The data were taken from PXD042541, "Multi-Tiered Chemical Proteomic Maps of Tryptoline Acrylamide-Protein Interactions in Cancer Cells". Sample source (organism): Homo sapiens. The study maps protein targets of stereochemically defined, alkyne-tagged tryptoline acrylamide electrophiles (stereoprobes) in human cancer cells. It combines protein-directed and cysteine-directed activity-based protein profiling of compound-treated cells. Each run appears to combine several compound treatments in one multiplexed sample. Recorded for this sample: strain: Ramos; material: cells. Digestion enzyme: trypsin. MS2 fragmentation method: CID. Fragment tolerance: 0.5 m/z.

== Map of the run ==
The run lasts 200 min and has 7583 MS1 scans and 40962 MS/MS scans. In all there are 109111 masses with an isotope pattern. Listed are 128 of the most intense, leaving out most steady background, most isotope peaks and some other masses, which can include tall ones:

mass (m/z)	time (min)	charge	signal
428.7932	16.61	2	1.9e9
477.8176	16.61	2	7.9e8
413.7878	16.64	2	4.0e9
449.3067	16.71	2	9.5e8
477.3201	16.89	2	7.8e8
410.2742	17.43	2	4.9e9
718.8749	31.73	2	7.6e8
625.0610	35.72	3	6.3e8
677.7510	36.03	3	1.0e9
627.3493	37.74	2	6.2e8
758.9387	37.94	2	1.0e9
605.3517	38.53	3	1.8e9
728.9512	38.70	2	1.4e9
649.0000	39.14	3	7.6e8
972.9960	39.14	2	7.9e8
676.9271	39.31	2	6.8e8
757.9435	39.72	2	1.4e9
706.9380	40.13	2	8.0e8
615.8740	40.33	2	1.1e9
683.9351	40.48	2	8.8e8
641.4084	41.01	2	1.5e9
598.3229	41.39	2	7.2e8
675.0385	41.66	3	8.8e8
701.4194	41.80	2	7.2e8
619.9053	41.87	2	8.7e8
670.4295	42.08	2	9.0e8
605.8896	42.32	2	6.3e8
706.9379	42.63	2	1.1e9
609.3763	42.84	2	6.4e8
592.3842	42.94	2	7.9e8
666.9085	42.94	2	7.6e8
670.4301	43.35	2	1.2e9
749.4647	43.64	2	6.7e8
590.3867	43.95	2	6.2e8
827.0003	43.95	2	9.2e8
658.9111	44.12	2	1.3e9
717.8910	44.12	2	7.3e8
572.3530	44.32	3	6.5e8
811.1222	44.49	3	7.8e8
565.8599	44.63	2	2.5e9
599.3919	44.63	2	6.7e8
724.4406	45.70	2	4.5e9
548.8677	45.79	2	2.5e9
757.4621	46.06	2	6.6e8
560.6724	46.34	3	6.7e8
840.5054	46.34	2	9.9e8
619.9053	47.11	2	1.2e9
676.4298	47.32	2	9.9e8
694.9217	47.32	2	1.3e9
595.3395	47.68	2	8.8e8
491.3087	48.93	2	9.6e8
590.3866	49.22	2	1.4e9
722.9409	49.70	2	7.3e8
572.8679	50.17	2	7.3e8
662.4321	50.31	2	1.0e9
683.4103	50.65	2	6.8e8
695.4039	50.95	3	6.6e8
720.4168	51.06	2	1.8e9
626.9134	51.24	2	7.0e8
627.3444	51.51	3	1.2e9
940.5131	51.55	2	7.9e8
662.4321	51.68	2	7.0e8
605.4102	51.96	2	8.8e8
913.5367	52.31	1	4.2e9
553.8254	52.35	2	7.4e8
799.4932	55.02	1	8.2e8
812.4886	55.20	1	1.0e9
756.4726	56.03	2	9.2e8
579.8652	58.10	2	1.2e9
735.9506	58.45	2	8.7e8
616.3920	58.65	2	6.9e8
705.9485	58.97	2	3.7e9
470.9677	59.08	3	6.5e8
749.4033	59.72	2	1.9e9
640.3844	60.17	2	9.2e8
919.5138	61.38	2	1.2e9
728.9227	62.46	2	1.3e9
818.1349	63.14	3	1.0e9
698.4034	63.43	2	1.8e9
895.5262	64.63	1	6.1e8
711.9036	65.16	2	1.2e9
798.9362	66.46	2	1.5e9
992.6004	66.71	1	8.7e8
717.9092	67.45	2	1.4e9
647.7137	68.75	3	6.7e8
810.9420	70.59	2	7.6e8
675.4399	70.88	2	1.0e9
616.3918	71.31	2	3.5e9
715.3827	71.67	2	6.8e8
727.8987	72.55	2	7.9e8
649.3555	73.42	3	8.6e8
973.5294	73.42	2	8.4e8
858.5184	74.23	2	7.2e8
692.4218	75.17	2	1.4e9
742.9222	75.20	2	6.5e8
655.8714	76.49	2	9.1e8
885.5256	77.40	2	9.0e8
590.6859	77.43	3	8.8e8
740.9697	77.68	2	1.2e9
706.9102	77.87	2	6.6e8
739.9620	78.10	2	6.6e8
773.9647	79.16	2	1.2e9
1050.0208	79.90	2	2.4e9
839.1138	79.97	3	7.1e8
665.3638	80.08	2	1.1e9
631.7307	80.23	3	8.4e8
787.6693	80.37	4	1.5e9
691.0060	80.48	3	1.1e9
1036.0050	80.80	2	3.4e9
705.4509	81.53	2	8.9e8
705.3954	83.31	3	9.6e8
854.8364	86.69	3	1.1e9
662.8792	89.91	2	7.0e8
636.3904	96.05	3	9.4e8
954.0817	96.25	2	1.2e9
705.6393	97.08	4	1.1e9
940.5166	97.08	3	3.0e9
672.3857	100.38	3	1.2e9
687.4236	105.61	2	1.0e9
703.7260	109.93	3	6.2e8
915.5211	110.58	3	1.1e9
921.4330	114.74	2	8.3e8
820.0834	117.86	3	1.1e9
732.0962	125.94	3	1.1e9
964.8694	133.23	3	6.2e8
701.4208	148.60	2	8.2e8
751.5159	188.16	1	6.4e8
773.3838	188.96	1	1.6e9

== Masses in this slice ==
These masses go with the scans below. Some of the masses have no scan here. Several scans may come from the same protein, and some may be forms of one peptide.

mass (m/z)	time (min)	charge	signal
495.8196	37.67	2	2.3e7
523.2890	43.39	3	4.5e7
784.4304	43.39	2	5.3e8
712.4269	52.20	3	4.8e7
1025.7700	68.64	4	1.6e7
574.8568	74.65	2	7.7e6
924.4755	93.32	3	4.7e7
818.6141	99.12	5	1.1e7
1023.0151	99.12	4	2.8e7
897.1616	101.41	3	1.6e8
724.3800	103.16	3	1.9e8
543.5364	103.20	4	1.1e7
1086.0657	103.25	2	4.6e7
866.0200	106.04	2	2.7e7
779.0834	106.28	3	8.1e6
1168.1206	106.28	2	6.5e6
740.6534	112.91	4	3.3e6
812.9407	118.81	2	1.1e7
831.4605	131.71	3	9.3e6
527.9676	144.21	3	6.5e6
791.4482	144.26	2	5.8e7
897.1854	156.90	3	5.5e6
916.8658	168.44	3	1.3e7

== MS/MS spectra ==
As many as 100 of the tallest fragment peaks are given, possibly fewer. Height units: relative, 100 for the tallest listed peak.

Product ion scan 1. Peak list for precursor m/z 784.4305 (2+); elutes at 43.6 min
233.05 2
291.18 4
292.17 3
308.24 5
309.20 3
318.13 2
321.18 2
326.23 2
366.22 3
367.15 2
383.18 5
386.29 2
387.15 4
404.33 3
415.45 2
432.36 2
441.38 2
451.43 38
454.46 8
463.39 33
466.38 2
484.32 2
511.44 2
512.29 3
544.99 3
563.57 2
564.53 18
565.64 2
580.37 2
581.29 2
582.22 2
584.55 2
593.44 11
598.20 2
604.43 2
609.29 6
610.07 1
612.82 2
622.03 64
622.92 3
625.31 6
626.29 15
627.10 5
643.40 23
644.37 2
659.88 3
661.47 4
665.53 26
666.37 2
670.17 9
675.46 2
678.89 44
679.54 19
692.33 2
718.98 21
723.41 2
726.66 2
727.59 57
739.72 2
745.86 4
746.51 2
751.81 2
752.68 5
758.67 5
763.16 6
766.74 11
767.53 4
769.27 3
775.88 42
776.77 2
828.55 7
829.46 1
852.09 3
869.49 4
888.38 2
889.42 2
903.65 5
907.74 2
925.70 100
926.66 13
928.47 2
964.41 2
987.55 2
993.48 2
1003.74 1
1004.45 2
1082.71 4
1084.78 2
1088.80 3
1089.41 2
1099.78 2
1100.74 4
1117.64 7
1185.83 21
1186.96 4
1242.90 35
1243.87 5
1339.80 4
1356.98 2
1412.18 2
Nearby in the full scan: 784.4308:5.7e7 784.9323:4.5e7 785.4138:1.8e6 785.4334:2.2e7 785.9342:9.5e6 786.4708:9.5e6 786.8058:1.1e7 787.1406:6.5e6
ID: NPNGPYPYTLK(tmtpro)
Confidence: 99%
Peak annotations: 451.43 [y1] | 564.53 [y2] | 665.53 [y3] | 828.55 [y4] | 925.70 [y5] | 463.39 [y5 2+] | 1088.80 [y6] | 544.99 [y6 2+] | 1185.83 [y7] | 593.44 [y7 2+] | 1242.90 [y8] | 622.03 [y8 2+] | 678.89 [y9 2+] | 727.59 [y10 2+] | 383.18 [b4] | 643.40 [b6] | 903.65 [b8] | 1117.64 [b10] | 907.74 [y5-H2O] | 1339.80 [y9-NH3] | 670.17 [y9-H2O 2+] | 308.24 [b3-H2O] | 366.22 [b4-NH3] | 625.31 [b6-H2O] | 626.29 [b6-NH3] | 1099.78 [b10-H2O] | 775.88 [precursor-H2O 2+] | 565.64 [y2 13C] | 627.10 [b6-NH3 13C] | 644.37 [b6 13C] | 666.37 [y3 13C] | 829.46 [y4 13C] | 926.66 [y5 13C] | 1186.96 [y7 13C] | 1243.87 [y8 13C]

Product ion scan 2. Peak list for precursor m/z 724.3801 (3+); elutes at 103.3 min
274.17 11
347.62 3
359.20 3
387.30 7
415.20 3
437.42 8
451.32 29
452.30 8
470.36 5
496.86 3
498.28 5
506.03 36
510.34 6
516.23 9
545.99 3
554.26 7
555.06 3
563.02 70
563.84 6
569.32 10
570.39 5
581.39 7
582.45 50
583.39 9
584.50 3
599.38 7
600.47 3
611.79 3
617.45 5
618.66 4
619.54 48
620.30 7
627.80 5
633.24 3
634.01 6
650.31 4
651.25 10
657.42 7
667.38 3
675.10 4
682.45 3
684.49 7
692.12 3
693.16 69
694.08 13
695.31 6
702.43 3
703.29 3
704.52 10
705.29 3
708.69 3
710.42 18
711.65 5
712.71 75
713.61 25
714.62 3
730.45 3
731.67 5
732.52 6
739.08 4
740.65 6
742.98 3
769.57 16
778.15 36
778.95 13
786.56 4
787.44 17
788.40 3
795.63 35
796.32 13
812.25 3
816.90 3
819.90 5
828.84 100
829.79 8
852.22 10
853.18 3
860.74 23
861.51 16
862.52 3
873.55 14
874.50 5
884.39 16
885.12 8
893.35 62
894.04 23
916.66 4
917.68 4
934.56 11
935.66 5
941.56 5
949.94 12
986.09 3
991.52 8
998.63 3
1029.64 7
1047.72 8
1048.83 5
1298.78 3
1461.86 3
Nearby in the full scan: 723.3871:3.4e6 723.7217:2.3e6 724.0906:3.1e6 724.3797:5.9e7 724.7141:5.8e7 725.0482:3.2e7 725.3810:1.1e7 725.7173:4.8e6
ID: SDALETLGFLNHYQMK(tmtpro)
Confidence: 99%
Peak annotations: 451.32 [y1] | 582.45 [y2] | 710.42 [y3] | 873.55 [y4] | 506.03 [y5 2+] | 563.02 [y6 2+] | 619.54 [y7 2+] | 693.16 [y8 2+] | 778.15 [y10 2+] | 828.84 [y11 2+] | 893.35 [y12 2+] | 949.94 [y13 2+] | 274.17 [b3] | 387.30 [b4] | 516.23 [b5] | 617.45 [b6] | 730.45 [b7] | 787.44 [b8] | 934.56 [b9] | 1047.72 [b10] | 581.39 [b11 2+] | 1298.78 [b12] | 1461.86 [b13] | 795.63 [b14 2+] | 860.74 [b15 2+] | 498.28 [b5-H2O] | 599.38 [b6-H2O] | 852.22 [b15-H2O 2+] | 452.30 [y1 13C] | 583.39 [y2 13C] | 600.47 [b6-H2O 13C] | 788.40 [b8 13C] | 874.50 [y4 13C] | 935.66 [b9 13C] | 1048.83 [b10 13C]

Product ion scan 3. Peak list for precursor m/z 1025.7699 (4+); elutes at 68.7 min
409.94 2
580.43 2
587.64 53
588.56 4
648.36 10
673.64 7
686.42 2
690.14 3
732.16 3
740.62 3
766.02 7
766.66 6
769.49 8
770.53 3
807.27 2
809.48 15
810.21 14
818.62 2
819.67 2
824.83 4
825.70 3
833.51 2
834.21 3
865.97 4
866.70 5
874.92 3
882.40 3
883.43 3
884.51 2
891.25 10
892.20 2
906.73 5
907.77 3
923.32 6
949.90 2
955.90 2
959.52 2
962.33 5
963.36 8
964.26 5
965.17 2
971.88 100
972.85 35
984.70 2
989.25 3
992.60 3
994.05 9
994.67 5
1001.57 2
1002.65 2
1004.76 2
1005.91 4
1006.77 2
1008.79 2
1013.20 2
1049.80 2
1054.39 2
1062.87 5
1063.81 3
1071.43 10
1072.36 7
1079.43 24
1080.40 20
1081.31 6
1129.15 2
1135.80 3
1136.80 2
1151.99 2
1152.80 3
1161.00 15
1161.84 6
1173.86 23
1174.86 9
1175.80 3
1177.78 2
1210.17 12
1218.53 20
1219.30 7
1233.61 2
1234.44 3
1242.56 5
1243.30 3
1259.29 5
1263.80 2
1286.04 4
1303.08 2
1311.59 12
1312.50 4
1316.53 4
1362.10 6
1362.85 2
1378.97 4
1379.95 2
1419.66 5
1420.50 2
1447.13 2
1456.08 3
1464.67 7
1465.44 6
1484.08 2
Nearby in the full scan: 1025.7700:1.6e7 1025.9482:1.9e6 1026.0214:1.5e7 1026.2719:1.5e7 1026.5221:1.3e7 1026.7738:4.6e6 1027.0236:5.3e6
ID: LNVFK(tmtpro)NDQDTWDYTNPNLSGQGDPGSNPNK(tmtpro)R
Confidence: 99%
Peak annotations: 818.62 [y4] | 1173.86 [y8] | 587.64 [y8 2+] | 809.48 [y13 2+] | 971.88 [y16 2+] | 648.36 [y16 3+] | 1079.43 [y18 2+] | 1161.00 [y19 2+] | 1218.53 [y20 2+] | 1311.59 [y21 2+] | 1263.80 [b8] | 891.25 [b12 2+] | 1001.57 [y6-H2O] | 1071.43 [b15-H2O 2+ or b15-NH3 2+] | 1174.86 [y8 13C]

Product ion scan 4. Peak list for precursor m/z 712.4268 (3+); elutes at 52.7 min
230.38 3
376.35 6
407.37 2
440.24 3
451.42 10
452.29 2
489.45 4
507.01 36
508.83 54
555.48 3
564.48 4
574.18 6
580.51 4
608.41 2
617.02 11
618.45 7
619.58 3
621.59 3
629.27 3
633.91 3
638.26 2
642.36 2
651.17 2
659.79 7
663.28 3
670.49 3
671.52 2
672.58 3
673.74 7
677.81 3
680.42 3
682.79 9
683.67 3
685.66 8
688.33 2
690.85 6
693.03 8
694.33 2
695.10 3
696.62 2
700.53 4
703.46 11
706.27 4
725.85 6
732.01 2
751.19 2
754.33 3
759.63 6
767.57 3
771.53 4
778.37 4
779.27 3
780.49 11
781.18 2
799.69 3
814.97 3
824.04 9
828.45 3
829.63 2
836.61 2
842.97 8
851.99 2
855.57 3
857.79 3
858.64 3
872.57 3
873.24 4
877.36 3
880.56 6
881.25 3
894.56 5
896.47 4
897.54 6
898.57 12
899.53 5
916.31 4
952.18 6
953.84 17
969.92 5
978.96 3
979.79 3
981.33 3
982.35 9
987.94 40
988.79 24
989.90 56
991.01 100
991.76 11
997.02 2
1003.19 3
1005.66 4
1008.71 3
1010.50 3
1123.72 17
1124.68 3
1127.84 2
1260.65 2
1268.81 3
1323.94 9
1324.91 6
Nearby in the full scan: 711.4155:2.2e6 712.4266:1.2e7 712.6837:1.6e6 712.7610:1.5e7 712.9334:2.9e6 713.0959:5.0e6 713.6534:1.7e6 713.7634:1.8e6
ID: (tmtpro)-AIELYNDK(tmtpro)EK(tmtpro)
Confidence: 99%
Peak annotations: 451.42 [y1] | 580.51 [y2] | 1127.84 [y4] | 824.04 [y8 2+] | 376.35 [b1] | 489.45 [b2] | 618.45 [b3] | 894.56 [b5] | 1008.71 [b6] | 1123.72 [b7] | 507.01 [y7 3+ or y3 2+] | 452.29 [y1 13C] | 619.58 [b3 13C] | 1124.68 [b7 13C]

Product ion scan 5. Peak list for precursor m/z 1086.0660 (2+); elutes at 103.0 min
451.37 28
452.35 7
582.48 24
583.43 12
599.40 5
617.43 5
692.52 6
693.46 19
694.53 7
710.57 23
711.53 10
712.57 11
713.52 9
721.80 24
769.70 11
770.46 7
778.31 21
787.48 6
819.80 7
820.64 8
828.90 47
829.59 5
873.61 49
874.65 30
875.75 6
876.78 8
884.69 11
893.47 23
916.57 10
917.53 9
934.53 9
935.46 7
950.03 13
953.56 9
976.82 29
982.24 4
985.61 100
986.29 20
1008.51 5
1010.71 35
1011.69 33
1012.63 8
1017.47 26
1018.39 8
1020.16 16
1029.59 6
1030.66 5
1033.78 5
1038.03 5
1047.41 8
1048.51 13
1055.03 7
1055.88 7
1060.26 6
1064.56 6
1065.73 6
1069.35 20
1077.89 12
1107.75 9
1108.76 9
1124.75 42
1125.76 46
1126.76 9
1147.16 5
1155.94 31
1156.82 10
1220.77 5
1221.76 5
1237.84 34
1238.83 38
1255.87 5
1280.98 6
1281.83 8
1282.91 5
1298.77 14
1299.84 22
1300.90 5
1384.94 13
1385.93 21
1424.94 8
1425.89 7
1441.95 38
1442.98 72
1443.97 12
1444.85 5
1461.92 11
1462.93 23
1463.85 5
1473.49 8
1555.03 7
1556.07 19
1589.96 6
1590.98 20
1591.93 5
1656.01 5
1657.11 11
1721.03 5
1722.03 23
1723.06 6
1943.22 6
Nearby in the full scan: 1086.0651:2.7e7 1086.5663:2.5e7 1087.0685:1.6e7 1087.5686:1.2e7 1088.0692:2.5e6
Same neutral mass as scan 2, in a different charge state and at about the same time. Recurring here: that scan's b12, b13, y1, y2, y3, y4, y10 2+ and y11 2+.
ID: SDALETLGFLNHYQMK(tmtpro)
Confidence: 99%
Peak annotations: 451.37 [y1] | 582.48 [y2] | 710.57 [y3] | 873.61 [y4] | 1010.71 [y5] | 1124.75 [y6] | 1237.84 [y7] | 1384.94 [y8] | 1441.95 [y9] | 721.80 [y9 2+] | 1555.03 [y10] | 778.31 [y10 2+] | 1656.01 [y11] | 828.90 [y11 2+] | 617.43 [b6] | 787.48 [b8] | 934.53 [b9] | 1298.77 [b12] | 1461.92 [b13] | 1589.96 [b14] | 1721.03 [b15] | 692.52 [y3-H2O] | 1107.75 [y6-NH3] | 1220.77 [y7-NH3] | 1424.94 [y9-NH3] | 599.40 [b6-H2O] | 712.57 [b7-H2O] | 916.57 [b9-H2O] | 1029.59 [b10-H2O] | 1281.83 [b12-NH3] | 452.35 [y1 13C] | 583.43 [y2 13C] | 711.53 [y3 13C] | 874.65 [y4 13C] | 1221.76 [y7-NH3 13C] | 1282.91 [b12-NH3 13C] | 1425.89 [y9-NH3 13C]

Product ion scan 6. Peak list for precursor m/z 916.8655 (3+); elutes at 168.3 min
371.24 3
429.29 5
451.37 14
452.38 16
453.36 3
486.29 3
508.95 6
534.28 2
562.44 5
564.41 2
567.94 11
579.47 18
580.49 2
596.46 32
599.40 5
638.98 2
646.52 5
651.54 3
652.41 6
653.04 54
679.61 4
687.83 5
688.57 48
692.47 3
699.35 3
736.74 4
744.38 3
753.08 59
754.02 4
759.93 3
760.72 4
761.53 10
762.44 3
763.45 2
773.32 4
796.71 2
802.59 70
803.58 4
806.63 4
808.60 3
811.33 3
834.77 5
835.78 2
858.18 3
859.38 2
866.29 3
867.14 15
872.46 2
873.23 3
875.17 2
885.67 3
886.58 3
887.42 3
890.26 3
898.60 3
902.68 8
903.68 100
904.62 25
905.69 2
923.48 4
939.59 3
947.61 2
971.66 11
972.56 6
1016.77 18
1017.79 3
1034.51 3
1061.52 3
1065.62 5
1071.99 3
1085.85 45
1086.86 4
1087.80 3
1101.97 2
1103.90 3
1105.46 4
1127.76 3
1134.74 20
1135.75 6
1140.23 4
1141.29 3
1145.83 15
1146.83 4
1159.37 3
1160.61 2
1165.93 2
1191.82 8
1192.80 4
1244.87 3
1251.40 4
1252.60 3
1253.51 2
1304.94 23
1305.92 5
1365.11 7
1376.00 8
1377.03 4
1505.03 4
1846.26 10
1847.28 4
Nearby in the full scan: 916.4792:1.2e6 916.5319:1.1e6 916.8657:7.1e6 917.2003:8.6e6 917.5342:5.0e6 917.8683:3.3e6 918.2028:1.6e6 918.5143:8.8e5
ID: (tmtpro)-EIVDPLYGIAEVEIPNIQK(tmtpro)
Confidence: 99%
Peak annotations: 451.37 [y1] | 579.47 [y2] | 806.63 [y4] | 903.68 [y5] | 452.38 [y5 2+] | 1016.77 [y6] | 508.95 [y6 2+] | 1145.83 [y7] | 1244.87 [y8] | 646.52 [b3] | 761.53 [b4] | 971.66 [b6] | 1134.74 [b7] | 567.94 [b7 2+] | 1191.82 [b8] | 596.46 [b8 2+] | 1304.94 [b9] | 653.04 [b9 2+] | 1376.00 [b10] | 688.57 [b10 2+] | 1505.03 [b11] | 753.08 [b11 2+] | 802.59 [b12 2+] | 867.14 [b13 2+] | 1846.26 [b14] | 1085.85 [b17 2+] | 562.44 [y2-NH3] | 885.67 [y5-H2O] | 1127.76 [y7-H2O] | 580.49 [y2 13C] | 762.44 [b4 13C] | 904.62 [y5 13C] | 972.56 [b6 13C] | 1017.79 [y6 13C] | 1135.75 [b7 13C] | 1146.83 [y7 13C] | 1192.80 [b8 13C] | 1305.92 [b9 13C] | 1377.03 [b10 13C] | 1847.28 [b14 13C]

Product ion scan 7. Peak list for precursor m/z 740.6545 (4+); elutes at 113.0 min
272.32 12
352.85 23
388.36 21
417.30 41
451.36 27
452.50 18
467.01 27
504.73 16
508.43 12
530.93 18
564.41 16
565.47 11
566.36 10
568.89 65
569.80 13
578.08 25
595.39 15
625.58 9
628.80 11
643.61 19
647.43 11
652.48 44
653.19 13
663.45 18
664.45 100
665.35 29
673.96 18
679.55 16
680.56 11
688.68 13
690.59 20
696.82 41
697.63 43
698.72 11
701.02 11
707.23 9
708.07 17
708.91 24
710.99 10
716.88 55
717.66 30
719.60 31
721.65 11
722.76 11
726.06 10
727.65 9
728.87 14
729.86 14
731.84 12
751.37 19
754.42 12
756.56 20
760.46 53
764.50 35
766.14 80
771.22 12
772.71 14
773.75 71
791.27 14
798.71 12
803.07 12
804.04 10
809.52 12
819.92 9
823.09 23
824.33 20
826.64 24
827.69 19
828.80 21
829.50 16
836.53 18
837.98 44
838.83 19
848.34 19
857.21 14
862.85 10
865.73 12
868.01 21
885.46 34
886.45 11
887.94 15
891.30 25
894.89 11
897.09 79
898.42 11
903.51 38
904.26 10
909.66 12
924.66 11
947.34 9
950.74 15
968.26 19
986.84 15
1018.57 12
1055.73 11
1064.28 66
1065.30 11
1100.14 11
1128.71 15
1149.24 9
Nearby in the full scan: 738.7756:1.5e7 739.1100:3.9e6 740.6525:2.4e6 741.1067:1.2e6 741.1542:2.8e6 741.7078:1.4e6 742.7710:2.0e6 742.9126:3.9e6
ID: (tmtpro)-LFVPYTEMEIENEQVEK(tmtpro)PR
Confidence: 99%
Peak annotations: 272.32 [y2] | 417.30 [y4 2+] | 652.48 [y8 2+] | 716.88 [y9 2+] | 773.75 [y10 2+] | 837.98 [y11 2+] | 903.51 [y12 2+] | 968.26 [y13 2+] | 1018.57 [y14 2+] | 1100.14 [y15 2+] | 766.14 [y16 3+] | 664.45 [b3] | 924.66 [b5] | 764.50 [b10 2+] | 950.74 [b13 2+] | 1064.28 [b15 2+] | 1128.71 [b16 2+] | 708.07 [b9 2+ or y9-H2O 2+] | 665.35 [b3 13C]

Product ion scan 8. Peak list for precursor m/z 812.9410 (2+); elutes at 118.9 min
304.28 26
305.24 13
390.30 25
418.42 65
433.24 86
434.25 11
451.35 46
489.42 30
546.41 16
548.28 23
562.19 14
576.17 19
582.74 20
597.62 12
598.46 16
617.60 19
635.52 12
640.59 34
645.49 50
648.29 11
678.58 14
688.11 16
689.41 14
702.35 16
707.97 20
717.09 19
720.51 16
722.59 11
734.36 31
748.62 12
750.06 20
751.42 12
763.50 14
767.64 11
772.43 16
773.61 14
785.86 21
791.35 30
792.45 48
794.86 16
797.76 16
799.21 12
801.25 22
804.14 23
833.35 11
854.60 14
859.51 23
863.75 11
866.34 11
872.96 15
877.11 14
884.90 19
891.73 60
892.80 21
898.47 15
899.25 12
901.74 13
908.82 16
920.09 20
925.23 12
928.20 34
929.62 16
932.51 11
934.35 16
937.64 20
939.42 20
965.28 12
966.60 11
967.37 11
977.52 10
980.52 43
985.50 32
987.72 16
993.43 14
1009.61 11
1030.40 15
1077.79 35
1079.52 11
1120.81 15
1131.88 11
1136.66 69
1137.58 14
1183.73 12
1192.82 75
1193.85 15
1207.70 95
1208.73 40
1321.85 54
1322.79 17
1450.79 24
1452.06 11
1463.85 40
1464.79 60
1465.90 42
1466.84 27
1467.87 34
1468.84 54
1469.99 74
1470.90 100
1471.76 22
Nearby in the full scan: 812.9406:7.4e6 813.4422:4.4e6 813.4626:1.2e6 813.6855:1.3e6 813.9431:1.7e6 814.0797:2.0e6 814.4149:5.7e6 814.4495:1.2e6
ID: (tmtpro)-LAGVFVWDEER
Confidence: 99%
Peak annotations: 304.28 [y2] | 433.24 [y3] | 548.28 [y4] | 734.36 [y5] | 833.35 [y6] | 980.52 [y7] | 1079.52 [y8] | 1136.66 [y9] | 1207.70 [y10] | 418.42 [b1] | 489.42 [b2] | 546.41 [b3] | 645.49 [b4] | 891.73 [b6] | 1077.79 [b7] | 1192.82 [b8] | 1321.85 [b9] | 1450.79 [b10] | 617.60 [a4] | 804.14 [precursor-H2O 2+] | 434.25 [y3 13C] | 892.80 [b6 13C] | 1137.58 [y9 13C] | 1193.85 [b8 13C] | 1208.73 [y10 13C] | 1322.79 [b9 13C]

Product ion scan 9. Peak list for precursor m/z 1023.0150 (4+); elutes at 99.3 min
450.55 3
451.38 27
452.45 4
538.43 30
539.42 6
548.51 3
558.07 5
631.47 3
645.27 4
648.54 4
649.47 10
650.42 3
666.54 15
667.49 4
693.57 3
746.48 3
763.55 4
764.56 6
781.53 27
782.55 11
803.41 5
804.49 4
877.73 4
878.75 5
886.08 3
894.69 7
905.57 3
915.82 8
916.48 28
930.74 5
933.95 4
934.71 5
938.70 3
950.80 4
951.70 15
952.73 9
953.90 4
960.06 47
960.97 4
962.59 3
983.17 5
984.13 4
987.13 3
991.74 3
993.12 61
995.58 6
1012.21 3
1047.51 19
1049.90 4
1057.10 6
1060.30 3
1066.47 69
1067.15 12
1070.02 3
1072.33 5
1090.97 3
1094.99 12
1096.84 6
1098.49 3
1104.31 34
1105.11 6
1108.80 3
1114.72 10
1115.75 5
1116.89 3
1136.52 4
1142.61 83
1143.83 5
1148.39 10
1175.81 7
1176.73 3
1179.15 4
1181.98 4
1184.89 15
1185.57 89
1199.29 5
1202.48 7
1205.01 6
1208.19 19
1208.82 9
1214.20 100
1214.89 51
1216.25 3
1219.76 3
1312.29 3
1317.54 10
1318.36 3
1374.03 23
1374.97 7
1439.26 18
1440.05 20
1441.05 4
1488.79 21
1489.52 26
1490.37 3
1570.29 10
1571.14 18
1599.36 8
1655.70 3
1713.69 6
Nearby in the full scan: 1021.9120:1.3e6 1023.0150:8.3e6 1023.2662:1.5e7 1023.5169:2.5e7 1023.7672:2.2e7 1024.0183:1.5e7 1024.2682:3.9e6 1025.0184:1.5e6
ID: YGPQYGHPPPPPPPPEYGPHADSPVLMVYGLDQSK(tmtpro)
Confidence: 90%
Peak annotations: 451.38 [y1] | 538.43 [y2] | 666.54 [y3] | 781.53 [y4] | 894.69 [y5] | 951.70 [y6] | 1114.72 [y7] | 803.41 [b7] | 1184.89 [b33 3+] | 648.54 [y3-H2O] | 763.55 [y4-H2O] | 764.56 [y4-NH3] | 1489.52 [y25-H2O 2+] | 649.47 [y3-NH3 or b6-NH3] | 452.45 [y1 13C] | 539.42 [y2 13C] | 667.49 [y3 13C] | 782.55 [y4 13C] | 804.49 [b7 13C] | 952.73 [y6 13C] | 1115.75 [y7 13C]

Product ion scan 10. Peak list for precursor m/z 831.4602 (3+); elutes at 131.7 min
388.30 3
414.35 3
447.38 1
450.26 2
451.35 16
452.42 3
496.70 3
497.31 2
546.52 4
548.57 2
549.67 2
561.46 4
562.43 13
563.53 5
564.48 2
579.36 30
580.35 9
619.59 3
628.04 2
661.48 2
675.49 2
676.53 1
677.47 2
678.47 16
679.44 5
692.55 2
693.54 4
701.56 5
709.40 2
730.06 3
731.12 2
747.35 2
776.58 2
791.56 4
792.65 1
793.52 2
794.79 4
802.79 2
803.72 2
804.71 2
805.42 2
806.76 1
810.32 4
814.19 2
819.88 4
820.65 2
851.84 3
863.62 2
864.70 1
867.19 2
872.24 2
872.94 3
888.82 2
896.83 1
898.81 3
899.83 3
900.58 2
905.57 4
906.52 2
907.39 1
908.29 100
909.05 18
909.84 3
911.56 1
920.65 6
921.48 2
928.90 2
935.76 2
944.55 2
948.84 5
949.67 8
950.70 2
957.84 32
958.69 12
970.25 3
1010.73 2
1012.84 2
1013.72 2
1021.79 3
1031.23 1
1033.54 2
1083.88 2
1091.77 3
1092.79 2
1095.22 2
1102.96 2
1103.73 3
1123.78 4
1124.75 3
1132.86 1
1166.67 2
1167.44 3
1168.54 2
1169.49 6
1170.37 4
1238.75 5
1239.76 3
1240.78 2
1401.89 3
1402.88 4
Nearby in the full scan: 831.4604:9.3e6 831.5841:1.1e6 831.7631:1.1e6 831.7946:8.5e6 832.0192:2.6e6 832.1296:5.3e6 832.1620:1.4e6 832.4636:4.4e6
ID: (tmtpro)-AAVETSFLDYGENLVQK(tmtpro)
Confidence: 99%
Peak annotations: 451.35 [y1] | 579.36 [y2] | 678.47 [y3] | 791.56 [y4] | 905.57 [y5] | 1091.77 [y7] | 675.49 [b4] | 776.58 [b5] | 863.62 [b6] | 1123.78 [b8] | 1238.75 [b9] | 1401.89 [b10] | 701.56 [b10 2+] | 730.06 [b11 2+] | 908.29 [b14 2+] | 957.84 [b15 2+] | 561.46 [y2-H2O] | 562.43 [b8 2+ or y2-NH3] | 452.42 [y1 13C] | 580.35 [y2 13C] | 679.44 [y3 13C] | 792.65 [y4 13C] | 864.70 [b6 13C] | 906.52 [y5 13C] | 1092.79 [y7 13C] | 1124.75 [b8 13C] | 1239.76 [b9 13C]

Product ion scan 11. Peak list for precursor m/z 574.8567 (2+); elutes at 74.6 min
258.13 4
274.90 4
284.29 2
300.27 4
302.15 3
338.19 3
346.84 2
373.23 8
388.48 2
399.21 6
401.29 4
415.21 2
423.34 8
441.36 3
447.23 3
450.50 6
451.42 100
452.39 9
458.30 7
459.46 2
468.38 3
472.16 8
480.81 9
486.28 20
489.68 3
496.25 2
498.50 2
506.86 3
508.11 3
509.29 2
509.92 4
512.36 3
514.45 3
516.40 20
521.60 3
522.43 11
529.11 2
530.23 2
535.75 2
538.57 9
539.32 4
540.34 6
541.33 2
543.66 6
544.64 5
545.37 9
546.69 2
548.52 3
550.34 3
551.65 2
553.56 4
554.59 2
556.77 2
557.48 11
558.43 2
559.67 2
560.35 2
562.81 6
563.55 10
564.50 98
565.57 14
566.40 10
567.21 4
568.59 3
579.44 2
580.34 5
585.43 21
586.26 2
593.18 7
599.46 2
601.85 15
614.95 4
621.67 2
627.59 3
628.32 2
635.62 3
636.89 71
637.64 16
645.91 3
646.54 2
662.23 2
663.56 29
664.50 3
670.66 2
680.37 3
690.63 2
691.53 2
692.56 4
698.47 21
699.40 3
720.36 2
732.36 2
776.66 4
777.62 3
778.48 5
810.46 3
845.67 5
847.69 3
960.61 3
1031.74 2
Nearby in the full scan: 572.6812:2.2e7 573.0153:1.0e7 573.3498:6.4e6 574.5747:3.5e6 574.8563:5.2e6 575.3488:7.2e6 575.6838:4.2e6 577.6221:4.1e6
ID: WDALVIK(tmtpro)
Confidence: 90%
Peak annotations: 451.42 [y1] | 564.50 [y2] | 663.56 [y3] | 776.66 [y4] | 847.69 [y5] | 302.15 [b2] | 373.23 [b3] | 486.28 [b4] | 585.43 [b5] | 698.47 [b6] | 646.54 [y3-NH3] | 468.38 [b4-H2O] | 452.39 [y1 13C] | 565.57 [y2 13C] | 586.26 [b5 13C] | 664.50 [y3 13C] | 699.40 [b6 13C]

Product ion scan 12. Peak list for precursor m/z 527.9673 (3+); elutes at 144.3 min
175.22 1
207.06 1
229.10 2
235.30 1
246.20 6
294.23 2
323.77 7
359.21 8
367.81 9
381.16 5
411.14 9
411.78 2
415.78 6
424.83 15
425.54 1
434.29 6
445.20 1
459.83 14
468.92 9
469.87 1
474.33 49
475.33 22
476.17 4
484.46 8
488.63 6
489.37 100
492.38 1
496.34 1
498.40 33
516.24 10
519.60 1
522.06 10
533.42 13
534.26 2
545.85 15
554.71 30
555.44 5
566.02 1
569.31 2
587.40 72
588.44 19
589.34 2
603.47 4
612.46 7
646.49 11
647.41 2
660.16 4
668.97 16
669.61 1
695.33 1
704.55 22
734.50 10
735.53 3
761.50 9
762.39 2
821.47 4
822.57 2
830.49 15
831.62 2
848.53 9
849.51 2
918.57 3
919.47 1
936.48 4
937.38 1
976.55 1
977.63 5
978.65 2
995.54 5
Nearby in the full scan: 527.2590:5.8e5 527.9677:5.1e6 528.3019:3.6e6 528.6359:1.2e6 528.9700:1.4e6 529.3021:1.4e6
ID: (tmtpro)-EVLDSFLDLAR
Confidence: 99%
Peak annotations: 246.20 [y2] | 474.33 [y4] | 587.40 [y5] | 734.50 [y6] | 367.81 [y6 2+] | 821.47 [y7] | 411.14 [y7 2+] | 936.48 [y8] | 468.92 [y8 2+] | 434.29 [b1] | 533.42 [b2] | 646.49 [b3] | 761.50 [b4] | 848.53 [b5] | 424.83 [b5 2+] | 995.54 [b6] | 498.40 [b6 2+] | 554.71 [b7 2+] | 612.46 [b8 2+] | 668.97 [b9 2+] | 704.55 [b10 2+] | 918.57 [y8-H2O] | 459.83 [y8-H2O 2+] | 830.49 [b5-H2O] | 415.78 [b5-H2O 2+] | 977.63 [b6-H2O] | 489.37 [b6-H2O 2+] | 545.85 [b7-H2O 2+] | 603.47 [b8-H2O 2+] | 522.06 [precursor-H2O 3+] | 475.33 [y4 13C] | 534.26 [b2 13C] | 588.44 [y5 13C] | 647.41 [b3 13C] | 735.53 [y6 13C] | 762.39 [b4 13C] | 822.57 [y7 13C] | 831.62 [b5-H2O 13C] | 849.51 [b5 13C] | 919.47 [y8-H2O 13C] | 937.38 [y8 13C] | 978.65 [b6-H2O 13C]

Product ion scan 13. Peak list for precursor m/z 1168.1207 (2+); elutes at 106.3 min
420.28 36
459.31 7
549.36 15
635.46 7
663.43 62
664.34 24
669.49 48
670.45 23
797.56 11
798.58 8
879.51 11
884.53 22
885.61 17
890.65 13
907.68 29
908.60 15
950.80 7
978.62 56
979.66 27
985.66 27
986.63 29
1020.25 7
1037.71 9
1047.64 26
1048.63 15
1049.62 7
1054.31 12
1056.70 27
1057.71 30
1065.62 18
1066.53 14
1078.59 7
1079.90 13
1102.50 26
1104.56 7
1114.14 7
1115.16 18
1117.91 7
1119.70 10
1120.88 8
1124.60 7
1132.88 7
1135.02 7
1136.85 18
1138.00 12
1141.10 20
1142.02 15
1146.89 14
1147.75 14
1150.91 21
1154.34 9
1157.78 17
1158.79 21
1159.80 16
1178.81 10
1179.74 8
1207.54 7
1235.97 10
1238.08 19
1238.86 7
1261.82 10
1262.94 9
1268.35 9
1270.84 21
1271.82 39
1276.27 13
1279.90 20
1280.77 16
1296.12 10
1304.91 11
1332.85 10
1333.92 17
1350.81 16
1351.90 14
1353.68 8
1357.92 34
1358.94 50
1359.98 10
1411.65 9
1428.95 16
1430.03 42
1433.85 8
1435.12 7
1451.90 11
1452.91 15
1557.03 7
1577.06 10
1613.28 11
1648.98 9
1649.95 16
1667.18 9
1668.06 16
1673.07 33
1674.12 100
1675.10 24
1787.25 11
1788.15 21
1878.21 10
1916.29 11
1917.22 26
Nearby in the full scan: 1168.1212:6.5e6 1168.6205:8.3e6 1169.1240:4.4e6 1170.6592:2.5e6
ID: (tmtpro)-DENPFASLTATSQPIAAAAR
Confidence: 99%
Peak annotations: 459.31 [y5] | 669.49 [y7] | 797.56 [y8] | 884.53 [y9] | 985.66 [y10] | 1056.70 [y11] | 1157.78 [y12] | 1270.84 [y13] | 1357.92 [y14] | 1428.95 [y15] | 1673.07 [y17] | 420.28 [b1] | 549.36 [b2] | 663.43 [b3] | 907.68 [b5] | 978.62 [b6] | 1065.62 [b7] | 1178.81 [b8] | 1279.90 [b9] | 1350.81 [b10] | 1451.90 [b11] | 1047.64 [b7-H2O] | 1261.82 [b9-H2O] | 1332.85 [b10-H2O] | 1433.85 [b11-H2O] | 1648.98 [b13-H2O] | 1649.95 [b13-NH3] | 635.46 [a3] | 879.51 [a5] | 1037.71 [a7] | 664.34 [b3 13C] | 670.45 [y7 13C] | 908.60 [b5 13C] | 979.66 [b6 13C] | 1066.53 [b7 13C] | 1179.74 [b8 13C] | 1262.94 [b9-H2O 13C] | 1280.77 [b9 13C] | 1351.90 [b10 13C]

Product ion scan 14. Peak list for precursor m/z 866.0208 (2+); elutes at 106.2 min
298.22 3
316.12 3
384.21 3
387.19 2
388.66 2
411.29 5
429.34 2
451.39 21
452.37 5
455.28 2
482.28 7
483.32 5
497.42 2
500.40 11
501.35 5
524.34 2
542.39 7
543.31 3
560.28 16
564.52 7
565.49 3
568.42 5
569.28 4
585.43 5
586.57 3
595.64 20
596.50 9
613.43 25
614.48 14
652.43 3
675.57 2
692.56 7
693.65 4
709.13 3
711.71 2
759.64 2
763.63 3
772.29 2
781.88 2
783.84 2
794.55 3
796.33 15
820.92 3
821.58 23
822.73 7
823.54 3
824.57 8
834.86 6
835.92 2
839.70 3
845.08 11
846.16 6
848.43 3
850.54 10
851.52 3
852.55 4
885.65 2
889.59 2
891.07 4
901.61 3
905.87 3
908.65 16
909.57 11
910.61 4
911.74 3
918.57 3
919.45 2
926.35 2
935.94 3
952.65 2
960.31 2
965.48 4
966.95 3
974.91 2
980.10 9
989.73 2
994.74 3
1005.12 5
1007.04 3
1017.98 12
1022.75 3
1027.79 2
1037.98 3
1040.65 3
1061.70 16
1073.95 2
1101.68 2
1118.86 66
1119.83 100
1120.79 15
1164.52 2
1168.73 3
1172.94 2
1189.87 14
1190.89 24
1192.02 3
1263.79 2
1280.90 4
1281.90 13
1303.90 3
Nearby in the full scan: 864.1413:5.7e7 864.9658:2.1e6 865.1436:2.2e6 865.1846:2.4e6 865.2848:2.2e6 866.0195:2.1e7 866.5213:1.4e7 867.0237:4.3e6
ID: (tmtpro)-YQSLLEELK(tmtpro)
Confidence: 75%
Lower-ranked matches: other (prob. 25%)
Peak annotations: 451.39 [y1] | 564.52 [y2] | 796.33 [b4] | 1280.90 [b8] | 918.57 [y5-NH3] | 1118.86 [y7-NH3] | 452.37 [y1 13C] | 565.49 [y2 13C] | 919.45 [y5-NH3 13C]

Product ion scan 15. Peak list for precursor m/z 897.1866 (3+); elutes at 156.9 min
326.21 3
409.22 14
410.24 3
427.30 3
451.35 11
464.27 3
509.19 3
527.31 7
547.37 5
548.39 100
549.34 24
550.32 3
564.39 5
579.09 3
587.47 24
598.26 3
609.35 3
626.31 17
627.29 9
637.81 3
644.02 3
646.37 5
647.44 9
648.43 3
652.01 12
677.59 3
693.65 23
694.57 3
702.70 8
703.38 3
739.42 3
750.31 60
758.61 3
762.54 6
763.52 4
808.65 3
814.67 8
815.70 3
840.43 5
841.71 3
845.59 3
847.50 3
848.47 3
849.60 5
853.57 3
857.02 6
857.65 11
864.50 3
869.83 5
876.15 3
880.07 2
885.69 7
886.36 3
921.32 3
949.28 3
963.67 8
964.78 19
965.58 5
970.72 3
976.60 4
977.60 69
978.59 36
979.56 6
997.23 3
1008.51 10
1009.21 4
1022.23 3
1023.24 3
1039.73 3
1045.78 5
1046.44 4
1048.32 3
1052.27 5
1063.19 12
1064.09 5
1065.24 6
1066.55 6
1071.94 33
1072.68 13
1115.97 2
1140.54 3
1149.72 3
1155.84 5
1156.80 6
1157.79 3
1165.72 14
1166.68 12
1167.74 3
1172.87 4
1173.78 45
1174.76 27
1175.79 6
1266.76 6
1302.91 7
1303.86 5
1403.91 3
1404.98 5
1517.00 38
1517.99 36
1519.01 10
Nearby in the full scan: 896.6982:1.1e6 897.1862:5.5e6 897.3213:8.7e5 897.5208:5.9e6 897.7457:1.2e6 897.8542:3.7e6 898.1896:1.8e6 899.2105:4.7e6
ID: (tmtpro)-ILDPAYPDITLPLNSDVPK(tmtpro)
Confidence: 99%
Peak annotations: 451.35 [y1] | 548.39 [y2] | 647.44 [y3] | 762.54 [y4] | 849.60 [y5] | 963.67 [y6] | 1173.78 [y8] | 587.47 [y8 2+] | 644.02 [y9 2+] | 808.65 [y12 2+] | 857.02 [y13 2+] | 646.37 [b3] | 814.67 [b5] | 977.60 [b6] | 652.01 [b9 2+] | 1403.91 [b10] | 1517.00 [b11] | 964.78 [b15 2+] | 1071.94 [b17 2+] | 693.65 [b10-H2O 2+] | 549.34 [y2 13C] | 648.43 [y3 13C] | 763.52 [y4 13C] | 815.70 [b5 13C] | 978.59 [b6 13C] | 1174.76 [y8 13C] | 1517.99 [b11 13C]

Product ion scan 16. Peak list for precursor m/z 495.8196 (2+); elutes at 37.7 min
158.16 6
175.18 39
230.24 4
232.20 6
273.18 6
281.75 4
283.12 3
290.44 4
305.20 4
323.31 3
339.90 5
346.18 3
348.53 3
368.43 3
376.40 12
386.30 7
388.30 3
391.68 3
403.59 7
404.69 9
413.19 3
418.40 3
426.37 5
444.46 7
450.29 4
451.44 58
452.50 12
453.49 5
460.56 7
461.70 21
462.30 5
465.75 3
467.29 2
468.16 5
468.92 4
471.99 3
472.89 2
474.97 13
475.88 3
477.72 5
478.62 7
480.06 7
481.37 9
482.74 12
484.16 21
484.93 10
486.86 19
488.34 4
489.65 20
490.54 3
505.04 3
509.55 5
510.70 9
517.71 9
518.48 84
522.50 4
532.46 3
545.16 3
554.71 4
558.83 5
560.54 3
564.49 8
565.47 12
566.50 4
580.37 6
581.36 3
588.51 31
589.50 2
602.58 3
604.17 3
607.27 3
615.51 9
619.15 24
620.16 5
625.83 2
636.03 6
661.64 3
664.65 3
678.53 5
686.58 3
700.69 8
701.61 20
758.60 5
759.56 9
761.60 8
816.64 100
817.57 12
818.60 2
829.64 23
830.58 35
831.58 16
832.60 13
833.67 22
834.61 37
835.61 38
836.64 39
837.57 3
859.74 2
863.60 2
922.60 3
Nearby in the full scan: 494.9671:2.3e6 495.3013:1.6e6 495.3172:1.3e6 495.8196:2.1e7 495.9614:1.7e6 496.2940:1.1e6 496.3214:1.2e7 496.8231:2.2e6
ID: no peptide assigned

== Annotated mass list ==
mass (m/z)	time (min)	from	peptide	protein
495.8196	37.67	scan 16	unlabelled	-
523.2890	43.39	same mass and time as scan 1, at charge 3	NPNGPYPYTLK(tmtpro)	HNRNPL
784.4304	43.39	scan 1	NPNGPYPYTLK(tmtpro)	HNRNPL
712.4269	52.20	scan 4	(tmtpro)-AIELYNDK(tmtpro)EK(tmtpro)	OTULIN
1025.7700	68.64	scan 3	LNVFK(tmtpro)NDQDTWDYTNPNLSGQGDPGSNPNK(tmtpro)R	HNRNPL
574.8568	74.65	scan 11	WDALVIK(tmtpro)	STARD7
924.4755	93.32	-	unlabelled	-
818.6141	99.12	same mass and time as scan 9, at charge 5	YGPQYGHPPPPPPPPEYGPHADSPVLMVYGLDQSK(tmtpro)	HNRNPL
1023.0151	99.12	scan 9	YGPQYGHPPPPPPPPEYGPHADSPVLMVYGLDQSK(tmtpro)	HNRNPL
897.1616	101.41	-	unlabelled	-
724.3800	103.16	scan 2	SDALETLGFLNHYQMK(tmtpro)	HNRNPL
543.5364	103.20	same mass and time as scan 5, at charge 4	SDALETLGFLNHYQMK(tmtpro)	HNRNPL
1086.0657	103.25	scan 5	SDALETLGFLNHYQMK(tmtpro)	HNRNPL
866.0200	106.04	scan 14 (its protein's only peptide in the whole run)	(tmtpro)-YQSLLEELK(tmtpro) (uncertain)	SMC1B, if the peptide is right (rests on one peptide)
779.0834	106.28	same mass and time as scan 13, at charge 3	(tmtpro)-DENPFASLTATSQPIAAAAR	UBE4B
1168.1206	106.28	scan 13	(tmtpro)-DENPFASLTATSQPIAAAAR	UBE4B
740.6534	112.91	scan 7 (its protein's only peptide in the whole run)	(tmtpro)-LFVPYTEMEIENEQVEK(tmtpro)PR	CHM (rests on one peptide)
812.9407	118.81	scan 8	(tmtpro)-LAGVFVWDEER	STARD7
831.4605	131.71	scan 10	(tmtpro)-AAVETSFLDYGENLVQK(tmtpro)	ESPL1
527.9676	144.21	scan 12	(tmtpro)-EVLDSFLDLAR	SLC1A5
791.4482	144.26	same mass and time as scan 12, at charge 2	(tmtpro)-EVLDSFLDLAR	SLC1A5
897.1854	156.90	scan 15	(tmtpro)-ILDPAYPDITLPLNSDVPK(tmtpro)	UBE4B
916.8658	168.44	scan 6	(tmtpro)-EIVDPLYGIAEVEIPNIQK(tmtpro)	ARHGAP17

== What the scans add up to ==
- Scans 1, 2, 3, 5 and 9: 4 peptides of Heterogeneous nuclear ribonucleoprotein L (HNRNPL, P14866). These scans cover residues 273-303, 359-393 and 553-579 of its 589 residues.
- Scans 8 and 11: 2 peptides of StAR-related lipid transfer protein 7, mitochondrial (STARD7, Q9NQZ5). These scans cover residues 79-89 and 192-198 of its 370 residues.
- Scans 13 and 15: 2 peptides of Ubiquitin conjugation factor E4 B (UBE4B, O95155). These scans cover residues 218-237 and 857-875 of its 1302 residues.